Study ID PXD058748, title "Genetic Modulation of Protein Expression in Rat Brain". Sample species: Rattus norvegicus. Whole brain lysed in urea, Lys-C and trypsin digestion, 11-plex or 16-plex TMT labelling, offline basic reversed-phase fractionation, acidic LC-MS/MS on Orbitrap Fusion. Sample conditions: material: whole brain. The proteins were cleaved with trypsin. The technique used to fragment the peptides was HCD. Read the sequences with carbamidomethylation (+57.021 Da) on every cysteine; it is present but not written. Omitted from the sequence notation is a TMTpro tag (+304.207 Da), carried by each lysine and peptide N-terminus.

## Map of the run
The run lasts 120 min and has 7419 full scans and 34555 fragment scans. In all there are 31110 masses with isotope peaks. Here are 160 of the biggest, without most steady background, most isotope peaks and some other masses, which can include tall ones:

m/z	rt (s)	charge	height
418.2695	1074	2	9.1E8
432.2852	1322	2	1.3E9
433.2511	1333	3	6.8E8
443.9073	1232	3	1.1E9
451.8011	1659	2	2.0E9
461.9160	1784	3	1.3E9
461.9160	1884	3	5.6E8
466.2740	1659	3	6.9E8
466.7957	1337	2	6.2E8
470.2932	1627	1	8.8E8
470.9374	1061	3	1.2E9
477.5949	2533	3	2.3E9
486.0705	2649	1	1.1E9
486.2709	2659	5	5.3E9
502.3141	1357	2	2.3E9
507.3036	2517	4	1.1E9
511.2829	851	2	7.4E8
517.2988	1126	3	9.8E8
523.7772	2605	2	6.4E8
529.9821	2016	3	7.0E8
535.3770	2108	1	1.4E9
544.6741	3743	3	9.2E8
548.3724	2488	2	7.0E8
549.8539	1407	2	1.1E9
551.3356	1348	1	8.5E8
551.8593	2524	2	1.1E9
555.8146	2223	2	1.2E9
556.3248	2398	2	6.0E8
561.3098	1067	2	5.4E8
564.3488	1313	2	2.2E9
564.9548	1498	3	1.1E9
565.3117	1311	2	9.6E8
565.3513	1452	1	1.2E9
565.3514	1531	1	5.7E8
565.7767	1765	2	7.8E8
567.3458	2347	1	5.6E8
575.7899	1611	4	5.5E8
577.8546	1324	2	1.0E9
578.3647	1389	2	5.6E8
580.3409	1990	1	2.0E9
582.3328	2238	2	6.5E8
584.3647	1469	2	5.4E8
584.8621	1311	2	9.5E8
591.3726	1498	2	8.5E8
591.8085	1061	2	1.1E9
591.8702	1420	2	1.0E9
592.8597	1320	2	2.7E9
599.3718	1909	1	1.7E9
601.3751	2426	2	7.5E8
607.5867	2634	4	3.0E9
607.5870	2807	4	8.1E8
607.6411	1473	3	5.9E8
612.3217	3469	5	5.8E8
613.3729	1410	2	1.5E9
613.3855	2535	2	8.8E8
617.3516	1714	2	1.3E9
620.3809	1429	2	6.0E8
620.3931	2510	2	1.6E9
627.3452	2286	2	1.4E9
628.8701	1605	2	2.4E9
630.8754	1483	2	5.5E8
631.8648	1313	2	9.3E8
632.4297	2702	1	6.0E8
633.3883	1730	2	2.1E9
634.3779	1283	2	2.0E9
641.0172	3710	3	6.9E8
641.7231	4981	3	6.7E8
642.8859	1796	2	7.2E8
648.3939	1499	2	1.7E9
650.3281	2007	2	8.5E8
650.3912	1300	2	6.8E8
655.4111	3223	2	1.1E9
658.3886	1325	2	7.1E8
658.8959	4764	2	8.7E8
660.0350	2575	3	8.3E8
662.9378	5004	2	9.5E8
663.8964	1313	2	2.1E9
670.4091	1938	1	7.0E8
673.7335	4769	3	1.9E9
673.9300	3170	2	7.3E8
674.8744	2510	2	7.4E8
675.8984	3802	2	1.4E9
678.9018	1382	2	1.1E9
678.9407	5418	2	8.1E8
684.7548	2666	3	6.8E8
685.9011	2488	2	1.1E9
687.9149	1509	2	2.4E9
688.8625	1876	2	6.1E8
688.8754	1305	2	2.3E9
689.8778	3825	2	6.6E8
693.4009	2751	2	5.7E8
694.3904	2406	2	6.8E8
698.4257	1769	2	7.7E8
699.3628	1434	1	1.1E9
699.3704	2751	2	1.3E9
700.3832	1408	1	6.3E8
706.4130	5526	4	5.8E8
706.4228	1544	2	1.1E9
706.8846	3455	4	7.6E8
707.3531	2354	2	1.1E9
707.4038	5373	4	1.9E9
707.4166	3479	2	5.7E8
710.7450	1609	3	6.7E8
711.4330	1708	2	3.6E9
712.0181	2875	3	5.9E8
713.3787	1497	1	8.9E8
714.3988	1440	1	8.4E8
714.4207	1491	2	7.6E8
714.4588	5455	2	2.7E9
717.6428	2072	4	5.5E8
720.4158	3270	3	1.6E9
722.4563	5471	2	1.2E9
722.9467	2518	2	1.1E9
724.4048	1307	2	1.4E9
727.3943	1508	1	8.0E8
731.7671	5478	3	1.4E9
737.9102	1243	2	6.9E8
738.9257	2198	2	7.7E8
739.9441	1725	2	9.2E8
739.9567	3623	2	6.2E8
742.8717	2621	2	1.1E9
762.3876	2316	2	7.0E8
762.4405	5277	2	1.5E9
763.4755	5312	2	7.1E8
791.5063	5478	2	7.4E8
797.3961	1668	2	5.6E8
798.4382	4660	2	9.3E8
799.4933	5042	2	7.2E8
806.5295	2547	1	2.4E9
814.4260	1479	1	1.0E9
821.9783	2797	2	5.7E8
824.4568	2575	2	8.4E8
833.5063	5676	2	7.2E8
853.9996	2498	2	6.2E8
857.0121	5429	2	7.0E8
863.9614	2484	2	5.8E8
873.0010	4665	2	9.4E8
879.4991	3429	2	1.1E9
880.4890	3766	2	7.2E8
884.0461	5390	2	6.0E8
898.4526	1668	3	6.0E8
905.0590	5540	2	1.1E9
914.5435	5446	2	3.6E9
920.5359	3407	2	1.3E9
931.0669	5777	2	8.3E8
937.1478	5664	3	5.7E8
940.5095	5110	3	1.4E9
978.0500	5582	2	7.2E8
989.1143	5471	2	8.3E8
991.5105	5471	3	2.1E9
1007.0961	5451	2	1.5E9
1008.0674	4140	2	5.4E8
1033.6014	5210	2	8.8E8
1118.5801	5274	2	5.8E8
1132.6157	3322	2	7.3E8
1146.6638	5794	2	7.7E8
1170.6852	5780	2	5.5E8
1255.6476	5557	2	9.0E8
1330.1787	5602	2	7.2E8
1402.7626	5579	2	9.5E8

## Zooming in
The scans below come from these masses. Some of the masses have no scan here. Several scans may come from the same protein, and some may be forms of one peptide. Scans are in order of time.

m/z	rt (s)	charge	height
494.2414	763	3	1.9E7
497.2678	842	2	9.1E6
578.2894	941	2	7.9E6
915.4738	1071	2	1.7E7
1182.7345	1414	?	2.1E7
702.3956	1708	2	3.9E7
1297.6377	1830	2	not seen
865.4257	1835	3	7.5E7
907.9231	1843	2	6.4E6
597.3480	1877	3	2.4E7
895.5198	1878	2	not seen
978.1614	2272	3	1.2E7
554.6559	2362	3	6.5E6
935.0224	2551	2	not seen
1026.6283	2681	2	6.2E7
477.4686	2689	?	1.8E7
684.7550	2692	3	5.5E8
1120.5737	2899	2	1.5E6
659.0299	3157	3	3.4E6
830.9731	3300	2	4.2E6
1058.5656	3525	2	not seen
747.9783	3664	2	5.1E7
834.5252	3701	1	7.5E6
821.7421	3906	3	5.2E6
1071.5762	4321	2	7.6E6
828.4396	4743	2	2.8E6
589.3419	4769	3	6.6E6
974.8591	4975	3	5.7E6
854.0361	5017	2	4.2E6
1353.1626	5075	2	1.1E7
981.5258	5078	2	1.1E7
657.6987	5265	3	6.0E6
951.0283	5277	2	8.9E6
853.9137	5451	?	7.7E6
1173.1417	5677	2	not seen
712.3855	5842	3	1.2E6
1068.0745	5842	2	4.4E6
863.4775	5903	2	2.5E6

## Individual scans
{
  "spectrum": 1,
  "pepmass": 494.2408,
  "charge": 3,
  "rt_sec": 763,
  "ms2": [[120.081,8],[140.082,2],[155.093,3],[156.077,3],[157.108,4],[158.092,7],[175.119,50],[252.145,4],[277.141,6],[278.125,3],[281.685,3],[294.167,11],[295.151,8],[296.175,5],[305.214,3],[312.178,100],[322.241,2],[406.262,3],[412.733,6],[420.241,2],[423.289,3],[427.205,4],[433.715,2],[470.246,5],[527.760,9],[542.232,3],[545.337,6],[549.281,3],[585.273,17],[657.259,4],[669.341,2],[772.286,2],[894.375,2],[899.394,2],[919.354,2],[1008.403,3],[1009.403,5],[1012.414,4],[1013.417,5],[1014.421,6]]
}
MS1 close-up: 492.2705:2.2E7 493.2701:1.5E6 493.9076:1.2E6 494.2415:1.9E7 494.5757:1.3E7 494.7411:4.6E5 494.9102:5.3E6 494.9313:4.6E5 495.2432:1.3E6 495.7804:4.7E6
Proposed peptides: {"TRFDDDDHR": "near certain"}
Fragment assignments: 120.08 = imm. F | 157.11 = y1-H2O+ | 158.09 = y1-NH3+ | 175.12 = y1+ | 281.69 = b2++ | 294.17 = y2-H2O+ | 295.15 = y2-NH3+ | 305.21 = intact tag | 312.18 = y2+ | 406.26 = b1+ | 412.73 = b4++ | 427.21 = y3+ | 470.25 = b5++ | 527.76 = b6++ | 542.23 = y4+ | 545.34 = b2-NH3+ | 585.27 = b7++ | 657.26 = y5+ | 772.29 = y6+ | 919.35 = y7+

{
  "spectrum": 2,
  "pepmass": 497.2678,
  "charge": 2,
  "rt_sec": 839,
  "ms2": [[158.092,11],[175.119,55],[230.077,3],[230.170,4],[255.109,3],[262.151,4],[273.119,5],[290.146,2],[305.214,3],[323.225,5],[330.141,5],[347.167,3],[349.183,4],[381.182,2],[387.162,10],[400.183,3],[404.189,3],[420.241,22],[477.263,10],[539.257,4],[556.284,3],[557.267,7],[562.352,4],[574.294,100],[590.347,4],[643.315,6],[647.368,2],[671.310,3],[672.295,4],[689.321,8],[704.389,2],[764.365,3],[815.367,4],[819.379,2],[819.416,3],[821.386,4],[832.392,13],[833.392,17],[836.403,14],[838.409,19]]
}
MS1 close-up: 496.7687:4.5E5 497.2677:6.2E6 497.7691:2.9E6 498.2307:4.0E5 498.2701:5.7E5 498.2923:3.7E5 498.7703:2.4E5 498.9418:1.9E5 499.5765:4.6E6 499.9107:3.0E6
Proposed peptides: {"DGLGGDR": "near certain"}
Fragment assignments: 158.09 = y1-NH3+ | 175.12 = y1+ | 230.08 = GGD internal | 273.12 = y2-NH3+ | 290.15 = y2+ | 305.21 = intact tag | 330.14 = y3-NH3+ | 347.17 = y3+ | 387.16 = y4-NH3+ | 404.19 = y4+ | 420.24 = b1+ | 477.26 = b2+ | 556.28 = y6-H2O+ | 557.27 = y6-NH3+ | 562.35 = a3+ | 574.29 = y6+ | 590.35 = b3+ | 647.37 = b4+ | 704.39 = b5+ | 819.42 = b6+

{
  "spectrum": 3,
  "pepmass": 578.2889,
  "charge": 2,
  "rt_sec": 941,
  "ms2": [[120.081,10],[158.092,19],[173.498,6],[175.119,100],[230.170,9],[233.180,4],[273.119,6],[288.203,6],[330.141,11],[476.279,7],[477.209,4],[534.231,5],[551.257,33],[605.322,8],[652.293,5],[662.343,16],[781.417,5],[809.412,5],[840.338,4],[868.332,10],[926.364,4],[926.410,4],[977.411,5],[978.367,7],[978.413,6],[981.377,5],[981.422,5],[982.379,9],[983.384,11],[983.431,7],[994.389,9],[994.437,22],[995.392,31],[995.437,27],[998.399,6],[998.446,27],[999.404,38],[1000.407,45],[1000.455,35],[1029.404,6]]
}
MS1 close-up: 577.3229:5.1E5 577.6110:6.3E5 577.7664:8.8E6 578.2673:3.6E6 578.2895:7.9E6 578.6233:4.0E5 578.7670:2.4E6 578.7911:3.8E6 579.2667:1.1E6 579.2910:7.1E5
Proposed peptides: {"GNEGFGDR": "near certain"}
Fragment assignments: 120.08 = imm. F | 158.09 = y1-NH3+ | 175.12 = y1+ | 273.12 = y2-NH3+ | 330.14 = y3-NH3+ | 476.28 = b2+ | 477.21 = y4-NH3+ | 534.23 = y5-NH3+ | 551.26 = y5+ | 605.32 = b3+ | 662.34 = b4+ | 781.42 = a5+ | 809.41 = b5+

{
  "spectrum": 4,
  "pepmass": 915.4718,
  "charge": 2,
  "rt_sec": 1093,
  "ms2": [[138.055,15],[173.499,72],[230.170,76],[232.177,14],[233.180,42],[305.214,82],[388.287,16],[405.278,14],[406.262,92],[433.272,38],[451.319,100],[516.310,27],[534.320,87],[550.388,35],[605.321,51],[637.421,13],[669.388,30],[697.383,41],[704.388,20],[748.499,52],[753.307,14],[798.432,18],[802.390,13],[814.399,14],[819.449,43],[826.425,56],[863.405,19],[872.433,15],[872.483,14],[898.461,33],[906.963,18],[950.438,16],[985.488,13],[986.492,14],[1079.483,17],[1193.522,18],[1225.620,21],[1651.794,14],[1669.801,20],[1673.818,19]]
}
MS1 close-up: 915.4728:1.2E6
Proposed peptides: {"QGDEESENSVK": "near certain"}
Fragment assignments: 305.21 = intact tag | 405.28 = a1+ | 433.27 = b1+ | 451.32 = y1+ | 550.39 = y2+ | 605.32 = b3+ | 637.42 = y3+ | 863.41 = b5+ | 906.96 = p-NH3++ | 950.44 = b6+ | 1079.48 = b7+ | 1193.52 = b8+ | 1225.62 = y8+

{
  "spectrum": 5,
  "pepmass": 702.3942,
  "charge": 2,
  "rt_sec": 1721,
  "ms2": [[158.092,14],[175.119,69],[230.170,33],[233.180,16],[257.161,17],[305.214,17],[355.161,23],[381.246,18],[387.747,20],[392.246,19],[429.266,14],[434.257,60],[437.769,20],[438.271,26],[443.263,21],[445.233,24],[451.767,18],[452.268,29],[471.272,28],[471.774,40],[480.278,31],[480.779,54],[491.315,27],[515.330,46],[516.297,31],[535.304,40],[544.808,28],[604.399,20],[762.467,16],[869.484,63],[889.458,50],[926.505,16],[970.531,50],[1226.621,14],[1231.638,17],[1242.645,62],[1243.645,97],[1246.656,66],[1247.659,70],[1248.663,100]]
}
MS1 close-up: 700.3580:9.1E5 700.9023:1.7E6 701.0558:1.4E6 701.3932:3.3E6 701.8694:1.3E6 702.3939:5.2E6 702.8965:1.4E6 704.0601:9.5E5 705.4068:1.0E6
Proposed peptides: {"ETPAGEVAAVR": "very likely"}
Fragment assignments: 158.09 = y1-NH3+ | 175.12 = y1+ | 257.16 = y2-NH3+ | 305.21 = intact tag | 355.16 = PAGE internal | 434.26 = b1+ | 515.33 = y5+ | 535.30 = b2+ | 869.48 = y9+ | 889.46 = b6+ | 970.53 = y10+

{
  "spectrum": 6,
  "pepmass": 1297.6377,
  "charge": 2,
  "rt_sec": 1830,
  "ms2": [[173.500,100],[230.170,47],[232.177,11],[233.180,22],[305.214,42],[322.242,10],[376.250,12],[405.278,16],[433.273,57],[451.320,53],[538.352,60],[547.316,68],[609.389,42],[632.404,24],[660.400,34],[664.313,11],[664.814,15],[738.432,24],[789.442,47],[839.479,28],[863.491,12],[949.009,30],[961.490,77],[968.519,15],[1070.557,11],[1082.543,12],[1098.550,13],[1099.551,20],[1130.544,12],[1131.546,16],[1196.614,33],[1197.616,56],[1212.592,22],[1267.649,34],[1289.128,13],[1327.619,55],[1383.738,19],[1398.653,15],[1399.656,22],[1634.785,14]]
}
Proposed peptides: {"QNLEGDHNDAPMETEASK": "near certain"}
Fragment assignments: 305.21 = intact tag | 405.28 = a1+ | 433.27 = b1+ | 451.32 = y1+ | 538.35 = y2+ | 547.32 = b2+ | 609.39 = y3+ | 632.40 = a3+ | 660.40 = b3+ | 664.31 = b9++ | 664.81 = b9++ isotope | 738.43 = y4+ | 789.44 = b4+ | 839.48 = y5+ | 961.49 = b6+ | 968.52 = y6+ | 1070.56 = a7+ | 1082.54 = y7-NH3+ | 1098.55 = b7+ | 1196.61 = y8+ | 1212.59 = b8+ | 1267.65 = y9+ | 1289.13 = p-NH3++ | 1327.62 = b9+ | 1398.65 = b10+ | 1399.66 = b10+ isotope

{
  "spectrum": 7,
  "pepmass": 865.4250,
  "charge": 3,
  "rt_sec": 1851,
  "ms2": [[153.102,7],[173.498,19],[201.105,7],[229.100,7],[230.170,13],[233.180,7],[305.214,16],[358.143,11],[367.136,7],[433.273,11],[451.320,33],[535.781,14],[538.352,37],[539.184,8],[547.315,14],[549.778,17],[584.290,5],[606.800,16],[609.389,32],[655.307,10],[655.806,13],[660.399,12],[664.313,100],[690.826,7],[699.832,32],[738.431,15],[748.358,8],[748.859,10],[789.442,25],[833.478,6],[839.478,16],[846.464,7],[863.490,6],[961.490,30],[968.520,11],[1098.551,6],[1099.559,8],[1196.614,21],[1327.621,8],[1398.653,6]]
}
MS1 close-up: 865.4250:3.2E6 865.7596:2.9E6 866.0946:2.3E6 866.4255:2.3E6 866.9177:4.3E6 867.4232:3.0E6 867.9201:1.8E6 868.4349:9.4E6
The same neutral mass as scan 6, at another charge and at about the same time. Shared peaks include that scan's b10+, y1+, y2+, y3+, y4+, y5+, y6+ and y8+.
Proposed peptides: {"QNLEGDHNDAPMETEASK": "near certain"}
Fragment assignments: 201.11 = PM-CO internal | 229.10 = PM internal | 305.21 = intact tag | 358.14 = PME internal | 367.14 = DHN internal | 433.27 = b1+ | 451.32 = y1+ | 538.35 = y2+ | 547.32 = b2+ | 549.78 = b7++ | 606.80 = b8++ | 609.39 = y3+ | 655.31 = b9-H2O++ | 655.81 = b9-NH3++ | 660.40 = b3+ | 664.31 = b9++ | 690.83 = b10-H2O++ | 699.83 = b10++ | 738.43 = y4+ | 748.36 = b11++ | 748.86 = y11++ | 789.44 = b4+ | 839.48 = y5+ | 846.46 = b5+ | 961.49 = b6+ | 968.52 = y6+ | 1098.55 = b7+ | 1099.56 = y7+ | 1196.61 = y8+ | 1327.62 = b9+ | 1398.65 = b10+

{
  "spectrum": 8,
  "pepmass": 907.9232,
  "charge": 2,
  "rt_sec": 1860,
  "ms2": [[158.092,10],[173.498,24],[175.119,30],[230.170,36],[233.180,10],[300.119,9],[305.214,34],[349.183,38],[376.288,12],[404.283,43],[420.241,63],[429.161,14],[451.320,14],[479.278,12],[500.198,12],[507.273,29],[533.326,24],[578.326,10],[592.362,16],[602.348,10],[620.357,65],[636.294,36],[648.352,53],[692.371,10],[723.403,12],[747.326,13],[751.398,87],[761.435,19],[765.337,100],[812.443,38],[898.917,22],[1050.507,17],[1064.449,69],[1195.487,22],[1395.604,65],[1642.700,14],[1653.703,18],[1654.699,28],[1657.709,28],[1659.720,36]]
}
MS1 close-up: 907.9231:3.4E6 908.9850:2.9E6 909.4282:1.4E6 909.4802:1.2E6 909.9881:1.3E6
Proposed peptides: {"DSLMPSDEASESSR": "near certain"}
Fragment assignments: 158.09 = y1-NH3+ | 175.12 = y1+ | 300.12 = PSD internal | 305.21 = intact tag | 349.18 = y3+ | 420.24 = b1+ | 429.16 = PSDE internal | 479.28 = a2+ | 500.20 = PSDEA internal | 507.27 = b2+ | 592.36 = a3+ | 602.35 = b3-H2O+ | 620.36 = b3+ | 636.29 = y6+ | 723.40 = a4+ | 747.33 = y7-H2O+ | 751.40 = b4+ | 765.34 = y7+ | 898.92 = p-H2O++ | 1050.51 = b7+ | 1064.45 = y10+ | 1195.49 = y11+ | 1395.60 = y13+

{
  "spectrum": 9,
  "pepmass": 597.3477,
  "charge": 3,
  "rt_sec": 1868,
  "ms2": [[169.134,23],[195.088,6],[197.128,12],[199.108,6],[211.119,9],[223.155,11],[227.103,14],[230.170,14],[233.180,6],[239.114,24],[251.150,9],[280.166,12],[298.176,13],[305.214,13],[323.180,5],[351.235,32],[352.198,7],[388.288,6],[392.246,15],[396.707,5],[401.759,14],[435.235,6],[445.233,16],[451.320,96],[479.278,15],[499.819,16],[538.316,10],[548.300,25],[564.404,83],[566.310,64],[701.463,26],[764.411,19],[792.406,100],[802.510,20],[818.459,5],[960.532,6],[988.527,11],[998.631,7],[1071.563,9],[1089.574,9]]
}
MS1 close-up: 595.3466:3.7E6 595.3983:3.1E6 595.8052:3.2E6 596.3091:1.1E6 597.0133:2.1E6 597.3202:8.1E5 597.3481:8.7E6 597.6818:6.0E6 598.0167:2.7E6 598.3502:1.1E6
Proposed peptides: {"SSSPEPVTHLK": "near certain"}
Fragment assignments: 169.13 = PV-CO internal | 197.13 = PV internal | 199.11 = PE-CO internal | 211.12 = TH-CO internal | 223.16 = HL-CO internal | 227.10 = PE internal | 239.11 = TH internal | 251.15 = HL internal | 280.17 = PVT-H2O internal | 298.18 = PVT internal | 305.21 = intact tag | 351.24 = y3++ | 352.20 = THL internal | 392.25 = b1+ | 401.76 = y4++ | 435.24 = PVTH internal | 451.32 = y1+ | 479.28 = b2+ | 499.82 = y6++ | 538.32 = a3+ | 548.30 = b3-H2O+ | 564.40 = y2+ | 566.31 = b3+ | 701.46 = y3+ | 764.41 = a5+ | 792.41 = b5+ | 802.51 = y4+ | 960.53 = a7+ | 988.53 = b7+ | 998.63 = y6+ | 1071.56 = b8-H2O+ | 1089.57 = b8+

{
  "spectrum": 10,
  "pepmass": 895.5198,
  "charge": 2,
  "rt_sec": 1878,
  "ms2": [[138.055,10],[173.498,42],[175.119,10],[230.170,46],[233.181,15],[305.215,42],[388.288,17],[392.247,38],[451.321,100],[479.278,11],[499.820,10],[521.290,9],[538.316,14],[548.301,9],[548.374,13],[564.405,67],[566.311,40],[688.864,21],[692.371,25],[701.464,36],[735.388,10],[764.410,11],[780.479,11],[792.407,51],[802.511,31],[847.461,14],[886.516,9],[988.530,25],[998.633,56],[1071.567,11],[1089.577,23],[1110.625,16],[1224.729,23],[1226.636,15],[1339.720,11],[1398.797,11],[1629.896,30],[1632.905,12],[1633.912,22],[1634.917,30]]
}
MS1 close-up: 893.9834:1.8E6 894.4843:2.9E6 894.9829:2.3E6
The same neutral mass as scan 9, in a different charge state and at about the same time. The peaks in common include that scan's b7+, b8+, y1+, y2+, y3+, y4+, y6+ and y6++.
Proposed peptides: {"SSSPEPVTHLK": "near certain"}
Fragment assignments: 305.22 = intact tag | 392.25 = b1+ | 451.32 = y1+ | 479.28 = b2+ | 499.82 = y6++ | 538.32 = a3+ | 548.30 = b3-H2O+ | 564.41 = y2+ | 566.31 = b3+ | 701.46 = y3+ | 764.41 = a5+ | 792.41 = b5+ | 802.51 = y4+ | 886.52 = p-H2O++ | 988.53 = b7+ | 998.63 = y6+ | 1071.57 = b8-H2O+ | 1089.58 = b8+ | 1224.73 = y8+ | 1226.64 = b9+ | 1339.72 = b10+ | 1398.80 = y10+

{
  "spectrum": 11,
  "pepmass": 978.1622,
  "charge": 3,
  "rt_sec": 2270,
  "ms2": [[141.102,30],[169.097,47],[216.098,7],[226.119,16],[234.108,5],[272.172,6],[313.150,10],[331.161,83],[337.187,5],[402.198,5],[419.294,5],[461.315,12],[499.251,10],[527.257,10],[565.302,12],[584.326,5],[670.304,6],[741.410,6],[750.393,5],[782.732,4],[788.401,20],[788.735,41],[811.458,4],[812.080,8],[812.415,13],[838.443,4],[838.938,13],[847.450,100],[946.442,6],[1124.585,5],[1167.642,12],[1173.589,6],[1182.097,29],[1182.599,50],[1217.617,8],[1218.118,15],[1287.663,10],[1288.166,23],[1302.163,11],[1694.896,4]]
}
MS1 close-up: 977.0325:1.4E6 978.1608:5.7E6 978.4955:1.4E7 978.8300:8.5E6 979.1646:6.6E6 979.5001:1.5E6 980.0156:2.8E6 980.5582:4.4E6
Proposed peptides: {"RPAAPSAPDSARPDPGASLEDAPAPAGS": "very likely"}
Fragment assignments: 141.10 = PA-CO internal | 169.10 = PA internal | 216.10 = y3-H2O+ | 226.12 = PGA internal | 234.11 = y3+ | 313.15 = y4-H2O+ | 331.16 = y4+ | 337.19 = PAAP internal | 402.20 = y5+ | 461.32 = b1+ | 499.25 = y6+ | 527.26 = PDSAR internal | 584.33 = b9++ | 741.41 = b12++ | 838.44 = b14-H2O++ | 838.94 = b14-NH3++ | 847.45 = b14++ | 1124.59 = b20++ | 1167.64 = b9+ | 1173.59 = b21-NH3++ | 1182.10 = b21++ | 1182.60 = b21++ isotope | 1217.62 = b22++ | 1218.12 = b22++ isotope

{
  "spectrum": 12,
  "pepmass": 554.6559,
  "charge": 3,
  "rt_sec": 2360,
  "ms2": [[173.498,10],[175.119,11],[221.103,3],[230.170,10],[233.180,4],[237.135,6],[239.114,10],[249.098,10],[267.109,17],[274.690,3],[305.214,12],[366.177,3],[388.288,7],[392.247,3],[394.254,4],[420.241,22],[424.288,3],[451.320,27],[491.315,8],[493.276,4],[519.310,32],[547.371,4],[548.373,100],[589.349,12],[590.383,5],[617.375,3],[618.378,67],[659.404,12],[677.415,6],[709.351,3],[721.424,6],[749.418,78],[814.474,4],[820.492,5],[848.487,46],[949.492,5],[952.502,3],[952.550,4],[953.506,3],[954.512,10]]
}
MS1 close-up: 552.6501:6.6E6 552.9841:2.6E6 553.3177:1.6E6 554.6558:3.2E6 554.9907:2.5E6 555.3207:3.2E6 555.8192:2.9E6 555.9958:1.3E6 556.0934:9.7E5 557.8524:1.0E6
Proposed peptides: {"DVVMVHEPK": "near certain"}
Fragment assignments: 237.14 = VH internal | 239.11 = HE-CO internal | 249.10 = HE-H2O internal | 267.11 = HE internal | 274.69 = y2++ | 305.21 = intact tag | 366.18 = VHE internal | 392.25 = a1+ | 420.24 = b1+ | 451.32 = y1+ | 491.32 = a2+ | 493.28 = b6++ | 519.31 = b2+ | 548.37 = y2+ | 590.38 = a3+ | 618.38 = b3+ | 659.40 = y3-H2O+ | 677.42 = y3+ | 721.42 = a4+ | 749.42 = b4+ | 814.47 = y4+ | 820.49 = a5+ | 848.49 = b5+

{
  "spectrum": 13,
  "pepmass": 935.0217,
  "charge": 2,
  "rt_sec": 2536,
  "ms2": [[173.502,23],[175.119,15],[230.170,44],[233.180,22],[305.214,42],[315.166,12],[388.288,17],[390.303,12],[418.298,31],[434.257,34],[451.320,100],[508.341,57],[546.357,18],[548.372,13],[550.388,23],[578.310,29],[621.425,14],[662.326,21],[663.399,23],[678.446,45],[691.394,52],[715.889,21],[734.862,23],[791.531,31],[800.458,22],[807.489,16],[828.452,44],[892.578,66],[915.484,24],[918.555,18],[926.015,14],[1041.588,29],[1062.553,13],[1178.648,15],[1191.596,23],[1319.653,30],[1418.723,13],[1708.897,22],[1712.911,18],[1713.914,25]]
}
Proposed peptides: {"ESGLHSFEQVK": "near certain"}
Fragment assignments: 305.21 = intact tag | 434.26 = b1+ | 451.32 = y1+ | 550.39 = y2+ | 578.31 = b3+ | 663.40 = a4+ | 678.45 = y3+ | 691.39 = b4+ | 800.46 = a5+ | 807.49 = y4+ | 828.45 = b5+ | 915.48 = b6+ | 926.02 = p-H2O++ | 1041.59 = y6+ | 1062.55 = b7+ | 1178.65 = y7+ | 1191.60 = b8+ | 1319.65 = b9+ | 1418.72 = b10+

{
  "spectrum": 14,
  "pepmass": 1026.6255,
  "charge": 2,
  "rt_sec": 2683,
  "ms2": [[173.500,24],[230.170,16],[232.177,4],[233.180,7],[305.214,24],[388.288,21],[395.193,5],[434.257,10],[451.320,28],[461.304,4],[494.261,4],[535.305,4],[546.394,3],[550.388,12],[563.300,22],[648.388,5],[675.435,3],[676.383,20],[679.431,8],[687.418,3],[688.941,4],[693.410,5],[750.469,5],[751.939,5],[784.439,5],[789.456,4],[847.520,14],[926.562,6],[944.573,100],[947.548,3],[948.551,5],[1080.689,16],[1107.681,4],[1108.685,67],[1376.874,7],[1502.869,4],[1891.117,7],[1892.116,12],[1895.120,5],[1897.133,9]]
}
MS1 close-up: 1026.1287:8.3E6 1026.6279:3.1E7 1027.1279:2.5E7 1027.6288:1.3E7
Proposed peptides: {"EEIKPPAEVK": "near certain"}
Fragment assignments: 305.21 = intact tag | 395.19 = PPAE internal | 434.26 = b1+ | 451.32 = y1+ | 494.26 = PPAEV internal | 535.31 = a2+ | 546.39 = IK internal | 550.39 = y2+ | 563.30 = b2+ | 648.39 = a3+ | 675.44 = EIK internal | 676.38 = b3+ | 679.43 = y3+ | 687.42 = b7++ | 688.94 = y7++ | 750.47 = y4+ | 751.94 = b8++ | 847.52 = y5+ | 926.56 = y6-H2O+ | 944.57 = y6+ | 1080.69 = a4+ | 1108.69 = b4+ | 1376.87 = y7+ | 1502.87 = b8+

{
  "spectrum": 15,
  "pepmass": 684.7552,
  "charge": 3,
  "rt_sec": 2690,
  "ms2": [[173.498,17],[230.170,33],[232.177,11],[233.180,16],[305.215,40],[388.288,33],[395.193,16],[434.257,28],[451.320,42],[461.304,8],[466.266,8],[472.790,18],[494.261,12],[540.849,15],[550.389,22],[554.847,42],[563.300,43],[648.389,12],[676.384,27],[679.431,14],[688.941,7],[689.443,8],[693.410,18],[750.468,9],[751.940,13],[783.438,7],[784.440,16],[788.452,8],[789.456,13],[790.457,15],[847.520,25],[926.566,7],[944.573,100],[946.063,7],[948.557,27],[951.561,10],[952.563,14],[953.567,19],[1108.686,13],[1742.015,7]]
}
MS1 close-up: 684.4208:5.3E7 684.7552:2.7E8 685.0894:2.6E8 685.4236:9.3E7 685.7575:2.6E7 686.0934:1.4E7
The same neutral mass as scan 14, in a different charge state and at about the same time. Recurring here: that scan's b8++, y1+, y2+, y3+, y4+, y5+, y6+ and y7++.
Proposed peptides: {"EEIKPPAEVK": "near certain"}
Fragment assignments: 305.22 = intact tag | 395.19 = PPAE internal | 434.26 = b1+ | 451.32 = y1+ | 472.79 = y6++ | 494.26 = PPAEV internal | 550.39 = y2+ | 554.85 = b4++ | 563.30 = b2+ | 648.39 = a3+ | 676.38 = b3+ | 679.43 = y3+ | 688.94 = y7++ | 689.44 = y7++ isotope | 750.47 = y4+ | 751.94 = b8++ | 847.52 = y5+ | 926.57 = y6-H2O+ | 944.57 = y6+ | 1108.69 = b4+

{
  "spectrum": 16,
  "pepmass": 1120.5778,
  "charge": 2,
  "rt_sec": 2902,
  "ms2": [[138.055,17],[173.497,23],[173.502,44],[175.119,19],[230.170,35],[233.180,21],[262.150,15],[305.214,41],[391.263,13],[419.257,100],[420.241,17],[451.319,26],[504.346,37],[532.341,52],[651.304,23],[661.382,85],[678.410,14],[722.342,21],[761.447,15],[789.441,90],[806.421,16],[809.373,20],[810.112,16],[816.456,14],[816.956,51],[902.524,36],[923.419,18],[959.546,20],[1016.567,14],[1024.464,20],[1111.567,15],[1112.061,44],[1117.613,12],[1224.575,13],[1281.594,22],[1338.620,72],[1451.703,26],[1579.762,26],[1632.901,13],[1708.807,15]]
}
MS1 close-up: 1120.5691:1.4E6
Proposed peptides: {"NLEQLGGTVTNSAGSGTSSR": "near certain"}
Fragment assignments: 175.12 = y1+ | 262.15 = y2+ | 305.21 = intact tag | 391.26 = a1+ | 419.26 = b1+ | 504.35 = a2+ | 532.34 = b2+ | 651.30 = y7+ | 661.38 = b3+ | 722.34 = y8+ | 761.45 = a4+ | 789.44 = b4+ | 809.37 = y9+ | 902.52 = b5+ | 923.42 = y10+ | 959.55 = b6+ | 1016.57 = b7+ | 1024.46 = y11+ | 1111.57 = p-H2O++ | 1112.06 = p-NH3++ | 1117.61 = b8+ | 1224.58 = y13+ | 1281.59 = y14+ | 1338.62 = y15+ | 1451.70 = y16+ | 1579.76 = y17+ | 1708.81 = y18+

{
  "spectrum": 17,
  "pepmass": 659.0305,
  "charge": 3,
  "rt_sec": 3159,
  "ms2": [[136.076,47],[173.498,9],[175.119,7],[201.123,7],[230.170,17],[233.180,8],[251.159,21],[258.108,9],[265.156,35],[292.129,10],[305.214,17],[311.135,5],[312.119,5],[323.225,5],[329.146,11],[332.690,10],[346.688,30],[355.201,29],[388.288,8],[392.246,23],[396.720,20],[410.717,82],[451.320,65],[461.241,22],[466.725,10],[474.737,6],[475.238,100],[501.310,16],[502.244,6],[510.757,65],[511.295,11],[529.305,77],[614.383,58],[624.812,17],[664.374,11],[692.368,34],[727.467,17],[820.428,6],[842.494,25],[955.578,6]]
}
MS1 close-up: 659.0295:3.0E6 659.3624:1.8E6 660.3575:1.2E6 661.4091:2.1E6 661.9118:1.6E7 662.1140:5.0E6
Proposed peptides: {"SHYQEAIDIYK": "near certain"}
Fragment assignments: 136.08 = imm. Y | 258.11 = QE internal | 265.16 = b2++ | 292.13 = YQ internal | 305.21 = intact tag | 311.14 = QEA-H2O internal | 329.15 = QEA internal | 346.69 = b3++ | 392.25 = b1+ | 410.72 = b4++ | 451.32 = y1+ | 466.73 = b5-NH3++ | 475.24 = b5++ | 501.31 = a2+ | 502.24 = b6-NH3++ | 510.76 = b6++ | 511.30 = b2-H2O+ | 529.31 = b2+ | 614.38 = y2+ | 624.81 = b8++ | 664.37 = a3+ | 692.37 = b3+ | 727.47 = y3+ | 820.43 = b4+ | 842.49 = y4+ | 955.58 = y5+

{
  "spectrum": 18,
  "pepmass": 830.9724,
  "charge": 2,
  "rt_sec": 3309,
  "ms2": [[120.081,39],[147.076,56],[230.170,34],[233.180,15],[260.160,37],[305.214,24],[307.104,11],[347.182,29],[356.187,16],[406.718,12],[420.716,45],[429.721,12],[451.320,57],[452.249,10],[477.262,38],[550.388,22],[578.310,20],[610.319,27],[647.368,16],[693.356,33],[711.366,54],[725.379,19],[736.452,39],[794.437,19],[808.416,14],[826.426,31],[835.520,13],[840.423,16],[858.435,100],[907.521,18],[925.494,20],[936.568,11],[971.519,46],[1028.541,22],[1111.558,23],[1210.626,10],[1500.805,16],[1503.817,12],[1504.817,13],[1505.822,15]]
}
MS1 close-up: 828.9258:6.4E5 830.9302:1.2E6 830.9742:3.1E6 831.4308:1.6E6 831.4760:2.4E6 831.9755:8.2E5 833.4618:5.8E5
Proposed peptides: {"GDTFTVGEVK": "near certain"}
Fragment assignments: 120.08 = imm. F | 305.21 = intact tag | 451.32 = y1+ | 477.26 = b2+ | 550.39 = y2+ | 578.31 = b3+ | 725.38 = b4+ | 736.45 = y4+ | 808.42 = b5-H2O+ | 826.43 = b5+ | 835.52 = y5+ | 925.49 = b6+ | 936.57 = y6+ | 1111.56 = b8+ | 1210.63 = b9+

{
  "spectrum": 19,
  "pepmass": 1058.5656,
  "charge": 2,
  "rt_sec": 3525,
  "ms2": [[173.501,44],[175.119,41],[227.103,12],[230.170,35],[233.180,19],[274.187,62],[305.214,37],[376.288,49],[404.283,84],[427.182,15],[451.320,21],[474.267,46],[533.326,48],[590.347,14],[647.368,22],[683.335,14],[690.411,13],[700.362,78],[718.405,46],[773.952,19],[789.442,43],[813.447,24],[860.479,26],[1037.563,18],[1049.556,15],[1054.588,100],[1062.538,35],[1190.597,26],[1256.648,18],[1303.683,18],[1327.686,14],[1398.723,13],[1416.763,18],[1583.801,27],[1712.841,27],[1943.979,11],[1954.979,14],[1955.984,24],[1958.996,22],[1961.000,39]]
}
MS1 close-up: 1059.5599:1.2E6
Proposed peptides: {"VEGGAAASDQILPEAEVR": "near certain"}
Fragment assignments: 175.12 = y1+ | 227.10 = PE internal | 274.19 = y2+ | 305.21 = intact tag | 376.29 = a1+ | 404.28 = b1+ | 427.18 = PEAE internal | 474.27 = y4+ | 533.33 = b2+ | 590.35 = b3+ | 647.37 = b4+ | 683.34 = y6-NH3+ | 690.41 = a5+ | 700.36 = y6+ | 718.41 = b5+ | 789.44 = b6+ | 813.45 = y7+ | 860.48 = b7+ | 1037.56 = y9-NH3+ | 1049.56 = p-H2O++ | 1054.59 = y9+ | 1062.54 = b9+ | 1190.60 = b10+ | 1256.65 = y11+ | 1303.68 = b11+ | 1327.69 = y12+ | 1398.72 = y13+ | 1416.76 = b12+ | 1583.80 = y16+ | 1712.84 = y17+

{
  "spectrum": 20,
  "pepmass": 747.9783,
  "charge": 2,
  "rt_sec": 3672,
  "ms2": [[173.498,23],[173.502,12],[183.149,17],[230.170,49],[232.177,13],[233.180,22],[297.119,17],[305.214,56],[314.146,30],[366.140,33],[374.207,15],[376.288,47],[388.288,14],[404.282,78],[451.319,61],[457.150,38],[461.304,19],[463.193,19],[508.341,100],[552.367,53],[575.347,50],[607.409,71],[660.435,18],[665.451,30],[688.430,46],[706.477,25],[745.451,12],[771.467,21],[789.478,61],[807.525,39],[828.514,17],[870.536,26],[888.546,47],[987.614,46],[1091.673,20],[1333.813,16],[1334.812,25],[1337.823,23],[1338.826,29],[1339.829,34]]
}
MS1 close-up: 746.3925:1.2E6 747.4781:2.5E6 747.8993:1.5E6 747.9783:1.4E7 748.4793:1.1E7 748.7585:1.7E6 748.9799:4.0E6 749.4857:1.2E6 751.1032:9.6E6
Proposed peptides: {"VGNLTVVGK": "near certain"}
Fragment assignments: 305.21 = intact tag | 376.29 = a1+ | 404.28 = b1+ | 451.32 = y1+ | 461.30 = b2+ | 508.34 = y2+ | 575.35 = b3+ | 607.41 = y3+ | 660.44 = a4+ | 688.43 = b4+ | 706.48 = y4+ | 771.47 = b5-H2O+ | 789.48 = b5+ | 807.53 = y5+ | 870.54 = b6-H2O+ | 888.55 = b6+ | 987.61 = b7+ | 1091.67 = y8+

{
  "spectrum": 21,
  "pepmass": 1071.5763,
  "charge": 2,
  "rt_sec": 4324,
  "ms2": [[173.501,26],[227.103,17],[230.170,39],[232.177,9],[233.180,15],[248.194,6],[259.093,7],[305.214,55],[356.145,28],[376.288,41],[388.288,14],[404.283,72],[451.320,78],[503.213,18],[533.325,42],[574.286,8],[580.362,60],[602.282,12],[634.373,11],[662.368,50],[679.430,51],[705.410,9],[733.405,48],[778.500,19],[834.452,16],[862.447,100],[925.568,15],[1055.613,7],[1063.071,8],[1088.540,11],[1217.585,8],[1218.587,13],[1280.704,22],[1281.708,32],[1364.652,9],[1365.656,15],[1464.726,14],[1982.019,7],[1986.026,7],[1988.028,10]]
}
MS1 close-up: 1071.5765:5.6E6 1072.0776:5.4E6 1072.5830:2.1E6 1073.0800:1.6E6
Proposed peptides: {"VEEAEPEEFVVEK": "near certain"}
Fragment assignments: 227.10 = EP internal | 259.09 = EE internal | 305.21 = intact tag | 356.15 = EPE internal | 376.29 = a1+ | 404.28 = b1+ | 451.32 = y1+ | 503.21 = PEEF internal | 533.33 = b2+ | 580.36 = y2+ | 602.28 = PEEFV internal | 634.37 = a3+ | 662.37 = b3+ | 679.43 = y3+ | 705.41 = a4+ | 733.41 = b4+ | 778.50 = y4+ | 834.45 = a5+ | 862.45 = b5+ | 925.57 = y5+ | 1063.07 = p-NH3++ | 1088.54 = b7+ | 1217.59 = b8+ | 1280.70 = y8+ | 1281.71 = y8+ isotope | 1364.65 = b9+ | 1365.66 = b9+ isotope

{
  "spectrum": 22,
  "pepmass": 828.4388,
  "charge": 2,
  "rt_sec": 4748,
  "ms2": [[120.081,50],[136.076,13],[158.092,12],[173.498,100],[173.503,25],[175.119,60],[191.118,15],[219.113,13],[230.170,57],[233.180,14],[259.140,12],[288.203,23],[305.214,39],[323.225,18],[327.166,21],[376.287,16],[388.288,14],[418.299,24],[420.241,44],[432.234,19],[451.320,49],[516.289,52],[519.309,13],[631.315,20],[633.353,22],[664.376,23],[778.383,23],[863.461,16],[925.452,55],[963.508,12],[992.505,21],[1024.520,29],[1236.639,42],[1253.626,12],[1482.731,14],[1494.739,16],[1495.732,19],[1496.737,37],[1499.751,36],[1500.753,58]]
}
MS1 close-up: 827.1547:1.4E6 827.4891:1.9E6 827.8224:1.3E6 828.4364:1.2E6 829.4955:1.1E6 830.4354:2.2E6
Proposed peptides: {"DVNMVEFAVATR": "near certain"}
Fragment assignments: 120.08 = imm. F | 158.09 = y1-NH3+ | 175.12 = y1+ | 259.14 = y2-NH3+ | 305.21 = intact tag | 420.24 = b1+ | 519.31 = b2+ | 633.35 = b3+ | 664.38 = y6+ | 863.46 = b5+ | 992.51 = b6+ | 1236.64 = y11+

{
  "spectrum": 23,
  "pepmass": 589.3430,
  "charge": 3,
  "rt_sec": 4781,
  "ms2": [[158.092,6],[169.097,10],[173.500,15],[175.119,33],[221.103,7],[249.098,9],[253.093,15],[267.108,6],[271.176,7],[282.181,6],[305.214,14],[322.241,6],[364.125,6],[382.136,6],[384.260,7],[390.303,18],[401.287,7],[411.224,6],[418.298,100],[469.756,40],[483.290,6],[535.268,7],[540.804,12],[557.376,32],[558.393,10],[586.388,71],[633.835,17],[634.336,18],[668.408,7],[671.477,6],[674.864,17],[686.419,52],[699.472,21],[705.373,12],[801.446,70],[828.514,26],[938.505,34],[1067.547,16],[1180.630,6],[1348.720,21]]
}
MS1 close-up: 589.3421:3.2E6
Proposed peptides: {"LPALEHDEGVLLR": "near certain"}
Fragment assignments: 158.09 = y1-NH3+ | 169.10 = PA internal | 175.12 = y1+ | 249.10 = EH-H2O internal | 253.09 = HD internal | 267.11 = EH internal | 271.18 = y2-NH3+ | 282.18 = PAL internal | 305.21 = intact tag | 364.13 = EHD-H2O internal | 382.14 = EHD internal | 384.26 = y3-NH3+ | 390.30 = a1+ | 401.29 = y3+ | 411.22 = PALE internal | 418.30 = b1+ | 469.76 = y8++ | 483.29 = b6++ | 540.80 = b7++ | 557.38 = y5+ | 558.39 = a3+ | 586.39 = b3+ | 633.84 = b9++ | 634.34 = b9++ isotope | 668.41 = y6-H2O+ | 671.48 = a4+ | 674.86 = y12++ | 686.42 = y6+ | 699.47 = b4+ | 801.45 = y7+ | 828.51 = b5+ | 938.51 = y8+ | 1067.55 = y9+ | 1180.63 = y10+ | 1348.72 = y12+

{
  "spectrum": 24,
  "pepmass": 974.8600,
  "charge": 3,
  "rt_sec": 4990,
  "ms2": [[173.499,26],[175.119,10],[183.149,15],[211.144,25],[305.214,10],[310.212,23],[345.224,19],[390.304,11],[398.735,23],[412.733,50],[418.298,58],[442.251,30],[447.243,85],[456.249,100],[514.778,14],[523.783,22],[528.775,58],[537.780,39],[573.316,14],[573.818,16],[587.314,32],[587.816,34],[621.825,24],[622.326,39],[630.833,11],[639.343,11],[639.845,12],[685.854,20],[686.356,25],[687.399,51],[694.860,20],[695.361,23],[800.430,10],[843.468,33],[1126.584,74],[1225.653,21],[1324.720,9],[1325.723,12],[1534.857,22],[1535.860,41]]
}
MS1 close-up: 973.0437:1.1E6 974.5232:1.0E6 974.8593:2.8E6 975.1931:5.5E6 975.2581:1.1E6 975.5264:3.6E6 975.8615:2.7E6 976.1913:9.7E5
Proposed peptides: {"LPGDHSYVSQPLVVPADQQLEIGR": "near certain"}
Fragment assignments: 175.12 = y1+ | 183.15 = PL-CO internal | 211.14 = PL internal | 305.21 = intact tag | 310.21 = PLV internal | 345.22 = y3+ | 390.30 = a1+ | 412.73 = b5++ | 418.30 = b1+ | 447.24 = b6-H2O++ | 456.25 = b6++ | 528.78 = b7-H2O++ | 537.78 = b7++ | 587.31 = b8++ | 587.82 = b8++ isotope | 621.83 = b9-H2O++ | 630.83 = b9++ | 685.85 = b10-H2O++ | 686.36 = b10-H2O++ isotope | 687.40 = b4+ | 694.86 = b10++ | 695.36 = b10++ isotope | 843.47 = y7+ | 1126.58 = y10+ | 1225.65 = y11+ | 1324.72 = y12+ | 1325.72 = y12+ isotope | 1534.86 = y14+

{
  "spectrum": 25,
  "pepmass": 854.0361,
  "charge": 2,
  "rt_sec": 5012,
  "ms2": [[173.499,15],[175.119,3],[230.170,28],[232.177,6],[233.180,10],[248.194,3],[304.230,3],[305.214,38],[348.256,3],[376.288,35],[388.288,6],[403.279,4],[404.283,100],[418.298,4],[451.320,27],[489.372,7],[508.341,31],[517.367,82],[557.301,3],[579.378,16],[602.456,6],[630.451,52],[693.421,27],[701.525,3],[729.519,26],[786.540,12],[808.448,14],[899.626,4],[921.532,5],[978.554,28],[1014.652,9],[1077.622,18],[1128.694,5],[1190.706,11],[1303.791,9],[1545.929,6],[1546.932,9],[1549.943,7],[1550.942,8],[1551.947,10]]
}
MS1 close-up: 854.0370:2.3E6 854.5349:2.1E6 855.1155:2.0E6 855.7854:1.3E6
Proposed peptides: {"VIIVGLDNAGK": "near certain"}
Fragment assignments: 305.21 = intact tag | 376.29 = a1+ | 404.28 = b1+ | 451.32 = y1+ | 489.37 = a2+ | 508.34 = y2+ | 517.37 = b2+ | 579.38 = y3+ | 602.46 = a3+ | 630.45 = b3+ | 693.42 = y4+ | 701.53 = a4+ | 729.52 = b4+ | 786.54 = b5+ | 808.45 = y5+ | 899.63 = b6+ | 921.53 = y6+ | 978.55 = y7+ | 1014.65 = b7+ | 1077.62 = y8+ | 1128.69 = b8+ | 1190.71 = y9+ | 1303.79 = y10+

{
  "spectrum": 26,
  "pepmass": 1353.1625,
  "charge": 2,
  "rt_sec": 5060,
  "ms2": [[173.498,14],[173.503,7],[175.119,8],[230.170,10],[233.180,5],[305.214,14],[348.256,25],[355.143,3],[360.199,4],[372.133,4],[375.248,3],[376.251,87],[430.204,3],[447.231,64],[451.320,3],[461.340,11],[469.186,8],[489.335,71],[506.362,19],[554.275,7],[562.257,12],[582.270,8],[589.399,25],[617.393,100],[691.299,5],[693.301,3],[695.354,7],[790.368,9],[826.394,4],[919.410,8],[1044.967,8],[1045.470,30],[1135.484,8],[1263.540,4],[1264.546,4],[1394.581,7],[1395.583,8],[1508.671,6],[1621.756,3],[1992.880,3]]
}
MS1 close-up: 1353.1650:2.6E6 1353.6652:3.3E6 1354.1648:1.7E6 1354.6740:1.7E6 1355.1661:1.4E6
Proposed peptides: {"ALQPPCNLLMQSEEVEDSGGAR": "near certain"}
Fragment assignments: 175.12 = y1+ | 305.21 = intact tag | 348.26 = a1+ | 355.14 = PPC internal | 360.20 = y4+ | 372.13 = PCN internal | 376.25 = b1+ | 430.20 = y5-NH3+ | 447.23 = y5+ | 461.34 = a2+ | 469.19 = PPCN internal | 489.34 = b2+ | 562.26 = y6+ | 582.27 = PPCNL internal | 589.40 = a3+ | 617.39 = b3+ | 691.30 = y7+ | 695.35 = PPCNLL internal | 790.37 = y8+ | 919.41 = y9+ | 1044.97 = y19++ | 1135.48 = y11+ | 1263.54 = y12+ | 1264.55 = y12+ isotope | 1394.58 = y13+ | 1395.58 = y13+ isotope

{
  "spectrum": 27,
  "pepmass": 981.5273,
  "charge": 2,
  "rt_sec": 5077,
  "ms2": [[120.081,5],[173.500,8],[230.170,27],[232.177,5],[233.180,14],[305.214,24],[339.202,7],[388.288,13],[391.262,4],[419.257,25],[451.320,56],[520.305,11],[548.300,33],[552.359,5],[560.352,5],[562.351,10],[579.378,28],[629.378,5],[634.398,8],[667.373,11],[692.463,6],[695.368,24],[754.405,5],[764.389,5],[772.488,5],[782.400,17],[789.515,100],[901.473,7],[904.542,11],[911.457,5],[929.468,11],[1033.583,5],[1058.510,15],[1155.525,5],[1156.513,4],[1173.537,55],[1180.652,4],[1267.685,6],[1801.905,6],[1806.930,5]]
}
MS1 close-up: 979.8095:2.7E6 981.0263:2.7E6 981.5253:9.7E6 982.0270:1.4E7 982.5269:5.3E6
Proposed peptides: {"NEFSFEDPLQK": "near certain"}
Fragment assignments: 120.08 = imm. F | 305.21 = intact tag | 339.20 = PLQ internal | 391.26 = a1+ | 419.26 = b1+ | 451.32 = y1+ | 520.31 = a2+ | 548.30 = b2+ | 562.35 = y2-NH3+ | 579.38 = y2+ | 667.37 = a3+ | 692.46 = y3+ | 695.37 = b3+ | 754.41 = a4+ | 764.39 = b4-H2O+ | 772.49 = y4-NH3+ | 782.40 = b4+ | 789.52 = y4+ | 901.47 = a5+ | 904.54 = y5+ | 911.46 = b5-H2O+ | 929.47 = b5+ | 1033.58 = y6+ | 1058.51 = b6+ | 1155.53 = b7-H2O+ | 1156.51 = b7-NH3+ | 1173.54 = b7+ | 1180.65 = y7+ | 1267.69 = y8+

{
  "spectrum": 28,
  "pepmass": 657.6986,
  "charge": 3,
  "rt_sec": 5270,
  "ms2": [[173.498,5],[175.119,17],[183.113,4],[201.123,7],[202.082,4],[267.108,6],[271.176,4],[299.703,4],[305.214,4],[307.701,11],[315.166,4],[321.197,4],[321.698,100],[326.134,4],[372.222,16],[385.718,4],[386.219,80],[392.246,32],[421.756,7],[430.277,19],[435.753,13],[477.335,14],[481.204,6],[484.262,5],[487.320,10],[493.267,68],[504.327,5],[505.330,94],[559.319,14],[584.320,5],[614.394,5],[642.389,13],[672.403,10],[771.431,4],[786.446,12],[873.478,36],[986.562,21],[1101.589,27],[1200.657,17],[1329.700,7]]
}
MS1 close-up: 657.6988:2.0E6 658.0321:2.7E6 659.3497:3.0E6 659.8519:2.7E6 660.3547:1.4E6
Proposed peptides: {"SIHEVDISNLEAALR": "near certain"}
Fragment assignments: 175.12 = y1+ | 183.11 = IS-H2O internal | 201.12 = IS internal | 202.08 = SN internal | 267.11 = HE internal | 271.18 = y2-NH3+ | 305.21 = intact tag | 315.17 = ISN internal | 321.70 = b3++ | 386.22 = b4++ | 392.25 = b1+ | 430.28 = y4+ | 435.75 = b5++ | 477.34 = a2+ | 481.20 = HEVD internal | 484.26 = b6-H2O++ | 487.32 = b2-H2O+ | 493.27 = b6++ | 505.33 = b2+ | 559.32 = y5+ | 584.32 = b8-H2O++ | 614.39 = a3+ | 642.39 = b3+ | 672.40 = y6+ | 771.43 = b4+ | 786.45 = y7+ | 873.48 = y8+ | 986.56 = y9+ | 1101.59 = y10+ | 1200.66 = y11+ | 1329.70 = y12+

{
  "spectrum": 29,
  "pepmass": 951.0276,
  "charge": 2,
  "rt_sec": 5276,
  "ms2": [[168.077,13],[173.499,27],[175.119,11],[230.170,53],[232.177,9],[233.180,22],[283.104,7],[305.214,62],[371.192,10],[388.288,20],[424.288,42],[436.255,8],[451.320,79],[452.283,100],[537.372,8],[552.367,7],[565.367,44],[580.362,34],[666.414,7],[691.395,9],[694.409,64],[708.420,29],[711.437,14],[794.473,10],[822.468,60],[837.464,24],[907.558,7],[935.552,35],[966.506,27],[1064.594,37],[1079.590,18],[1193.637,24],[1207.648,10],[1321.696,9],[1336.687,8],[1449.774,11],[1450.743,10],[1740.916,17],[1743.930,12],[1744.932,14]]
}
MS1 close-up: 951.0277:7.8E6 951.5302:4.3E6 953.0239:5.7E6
Proposed peptides: {"FLEQLEEQEK": "near certain"}
Fragment assignments: 305.21 = intact tag | 371.19 = LEQ internal | 424.29 = a1+ | 451.32 = y1+ | 452.28 = b1+ | 537.37 = a2+ | 565.37 = b2+ | 580.36 = y2+ | 666.41 = a3+ | 691.40 = y3-NH3+ | 694.41 = b3+ | 708.42 = y3+ | 794.47 = a4+ | 822.47 = b4+ | 837.46 = y4+ | 907.56 = a5+ | 935.55 = b5+ | 966.51 = y5+ | 1064.59 = b6+ | 1079.59 = y6+ | 1193.64 = b7+ | 1207.65 = y7+ | 1321.70 = b8+ | 1336.69 = y8+ | 1449.77 = y9+ | 1450.74 = b9+

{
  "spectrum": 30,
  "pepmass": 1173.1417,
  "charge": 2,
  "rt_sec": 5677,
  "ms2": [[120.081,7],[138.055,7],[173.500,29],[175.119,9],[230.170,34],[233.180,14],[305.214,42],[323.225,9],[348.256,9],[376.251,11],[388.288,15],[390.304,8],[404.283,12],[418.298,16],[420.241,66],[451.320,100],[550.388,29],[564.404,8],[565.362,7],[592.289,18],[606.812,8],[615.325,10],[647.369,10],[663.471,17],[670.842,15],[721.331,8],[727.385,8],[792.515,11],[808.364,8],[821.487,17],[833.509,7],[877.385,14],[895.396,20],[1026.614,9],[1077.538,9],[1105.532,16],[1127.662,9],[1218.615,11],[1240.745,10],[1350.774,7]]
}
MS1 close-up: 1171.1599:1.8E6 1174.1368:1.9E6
Proposed peptides: {"DGDESSPILTSFELVK": "near certain"}
Fragment assignments: 120.08 = imm. F | 305.21 = intact tag | 420.24 = b1+ | 451.32 = y1+ | 550.39 = y2+ | 592.29 = b3+ | 663.47 = y3+ | 721.33 = b4+ | 792.52 = y4+ | 808.36 = b5+ | 877.39 = b6-H2O+ | 895.40 = b6+ | 1026.61 = y6+ | 1077.54 = a8+ | 1105.53 = b8+ | 1127.66 = y7+ | 1218.62 = b9+ | 1240.75 = y8+

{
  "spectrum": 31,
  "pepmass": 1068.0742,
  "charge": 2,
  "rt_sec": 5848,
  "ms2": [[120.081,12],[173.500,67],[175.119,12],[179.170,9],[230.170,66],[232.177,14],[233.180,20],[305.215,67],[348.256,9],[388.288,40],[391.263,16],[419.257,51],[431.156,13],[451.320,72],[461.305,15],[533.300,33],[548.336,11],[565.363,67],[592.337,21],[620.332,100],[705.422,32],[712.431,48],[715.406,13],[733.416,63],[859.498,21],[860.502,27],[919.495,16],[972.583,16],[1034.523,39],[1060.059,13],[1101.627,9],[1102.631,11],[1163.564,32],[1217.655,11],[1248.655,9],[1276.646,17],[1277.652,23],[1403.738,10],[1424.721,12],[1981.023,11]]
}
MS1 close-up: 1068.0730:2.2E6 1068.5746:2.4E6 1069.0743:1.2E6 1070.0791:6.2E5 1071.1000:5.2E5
Proposed peptides: {"NNSIWDELFFNK": "near certain"}
Fragment assignments: 120.08 = imm. F | 305.22 = intact tag | 391.26 = a1+ | 419.26 = b1+ | 431.16 = WDE internal | 451.32 = y1+ | 533.30 = b2+ | 548.34 = y2-NH3+ | 565.36 = y2+ | 592.34 = a3+ | 620.33 = b3+ | 705.42 = a4+ | 712.43 = y3+ | 715.41 = b4-H2O+ | 733.42 = b4+ | 859.50 = y4+ | 919.50 = b5+ | 972.58 = y5+ | 1034.52 = b6+ | 1101.63 = y6+ | 1102.63 = y6+ isotope | 1163.56 = b7+ | 1248.66 = a8+ | 1276.65 = b8+ | 1277.65 = b8+ isotope

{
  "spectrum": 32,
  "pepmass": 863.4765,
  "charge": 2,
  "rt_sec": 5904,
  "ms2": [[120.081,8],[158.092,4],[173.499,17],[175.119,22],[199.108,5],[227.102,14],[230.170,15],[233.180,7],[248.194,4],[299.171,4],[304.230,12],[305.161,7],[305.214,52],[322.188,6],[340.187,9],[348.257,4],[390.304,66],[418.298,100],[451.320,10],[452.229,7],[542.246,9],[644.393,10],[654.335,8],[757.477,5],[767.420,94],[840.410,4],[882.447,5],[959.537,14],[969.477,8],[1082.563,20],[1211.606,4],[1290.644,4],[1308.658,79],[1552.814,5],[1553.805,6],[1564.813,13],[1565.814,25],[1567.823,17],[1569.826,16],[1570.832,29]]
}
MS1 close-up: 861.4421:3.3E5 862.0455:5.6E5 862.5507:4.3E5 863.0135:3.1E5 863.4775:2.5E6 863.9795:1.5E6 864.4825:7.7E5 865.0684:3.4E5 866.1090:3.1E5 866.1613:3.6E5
Proposed peptides: {"LPELSDLGQFFR": "near certain"}
Fragment assignments: 120.08 = imm. F | 158.09 = y1-NH3+ | 175.12 = y1+ | 199.11 = PE-CO internal | 227.10 = PE internal | 299.17 = LGQ internal | 305.16 = y2-NH3+ | 305.21 = intact tag | 322.19 = y2+ | 340.19 = PEL internal | 390.30 = a1+ | 418.30 = b1+ | 452.23 = y3-NH3+ | 542.25 = PELSD internal | 644.39 = b3+ | 654.34 = y5+ | 757.48 = b4+ | 767.42 = y6+ | 882.45 = y7+ | 959.54 = b6+ | 969.48 = y8+ | 1082.56 = y9+ | 1211.61 = y10+ | 1290.64 = y11-H2O+ | 1308.66 = y11+

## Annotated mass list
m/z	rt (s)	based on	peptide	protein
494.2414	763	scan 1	TRFDDDDHR	Ssb
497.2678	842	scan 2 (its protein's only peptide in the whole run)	DGLGGDR	Gpr158 (rests on one peptide)
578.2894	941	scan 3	GNEGFGDR	Rb1cc1
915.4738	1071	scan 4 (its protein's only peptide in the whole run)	QGDEESENSVK	Adcy9 (rests on one peptide)
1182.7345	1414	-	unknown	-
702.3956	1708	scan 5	ETPAGEVAAVR	Adgrb1
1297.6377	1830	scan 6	QNLEGDHNDAPMETEASK	Hspa4l
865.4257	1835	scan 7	QNLEGDHNDAPMETEASK	Hspa4l
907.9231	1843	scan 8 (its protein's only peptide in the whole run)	DSLMPSDEASESSR	Cacnb3 (rests on one peptide)
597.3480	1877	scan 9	SSSPEPVTHLK	Arhgap1
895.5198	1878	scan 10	SSSPEPVTHLK	Arhgap1
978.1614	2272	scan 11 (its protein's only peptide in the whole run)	RPAAPSAPDSARPDPGASLEDAPAPAGS	Tmem259 (rests on one peptide)
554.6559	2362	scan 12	DVVMVHEPK	Kif2a
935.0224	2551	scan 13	ESGLHSFEQVK	Acsl6
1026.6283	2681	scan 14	EEIKPPAEVK	Nefh
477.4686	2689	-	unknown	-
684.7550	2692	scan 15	EEIKPPAEVK	Nefh
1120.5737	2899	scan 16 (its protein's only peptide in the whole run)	NLEQLGGTVTNSAGSGTSSR	Stxbp2 (rests on one peptide)
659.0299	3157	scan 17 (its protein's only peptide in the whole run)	SHYQEAIDIYK	Ift56 (rests on one peptide)
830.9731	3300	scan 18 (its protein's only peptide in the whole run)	GDTFTVGEVK	Top3b (rests on one peptide)
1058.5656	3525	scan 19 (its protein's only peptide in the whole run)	VEGGAAASDQILPEAEVR	Hcn4 (rests on one peptide)
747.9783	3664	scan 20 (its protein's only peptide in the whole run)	VGNLTVVGK	Got1 (rests on one peptide)
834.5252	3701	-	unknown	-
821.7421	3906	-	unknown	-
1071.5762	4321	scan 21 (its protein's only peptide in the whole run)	VEEAEPEEFVVEK	Cbx3 (rests on one peptide)
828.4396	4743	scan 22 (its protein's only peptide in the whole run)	DVNMVEFAVATR	Mxra8 (rests on one peptide)
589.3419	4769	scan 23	LPALEHDEGVLLR	Dock3
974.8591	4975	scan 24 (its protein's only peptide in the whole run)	LPGDHSYVSQPLVVPADQQLEIGR	Fam171a1 (rests on one peptide)
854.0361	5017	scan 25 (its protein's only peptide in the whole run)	VIIVGLDNAGK	Arl5a (rests on one peptide)
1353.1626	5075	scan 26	ALQPPCNLLMQSEEVEDSGGAR	Acsl6
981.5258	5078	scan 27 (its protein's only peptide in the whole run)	NEFSFEDPLQK	Pde5a (rests on one peptide)
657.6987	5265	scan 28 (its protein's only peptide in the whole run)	SIHEVDISNLEAALR	Plekha6 (rests on one peptide)
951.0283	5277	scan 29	FLEQLEEQEK	Rb1cc1
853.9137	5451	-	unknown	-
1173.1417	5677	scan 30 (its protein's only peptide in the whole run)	DGDESSPILTSFELVK	Pik3c3 (rests on one peptide)
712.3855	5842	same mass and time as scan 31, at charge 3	NNSIWDELFFNK	Acsl6
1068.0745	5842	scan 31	NNSIWDELFFNK	Acsl6
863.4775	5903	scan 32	LPELSDLGQFFR	Acsl6

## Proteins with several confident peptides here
- Scans 3 and 29: 2 peptides of RB1-inducible coiled-coil protein 1 (Rb1cc1, D3ZHK4). These scans cover residues 783-790 and 1298-1307 of its 1588 residues.
- Scans 13, 26, 31 and 32: 4 peptides of Long-chain-fatty-acid--CoA ligase 6 (Acsl6, P33124). These scans cover residues 12-23, 50-71, 408-419 and 644-654 of its 697 residues.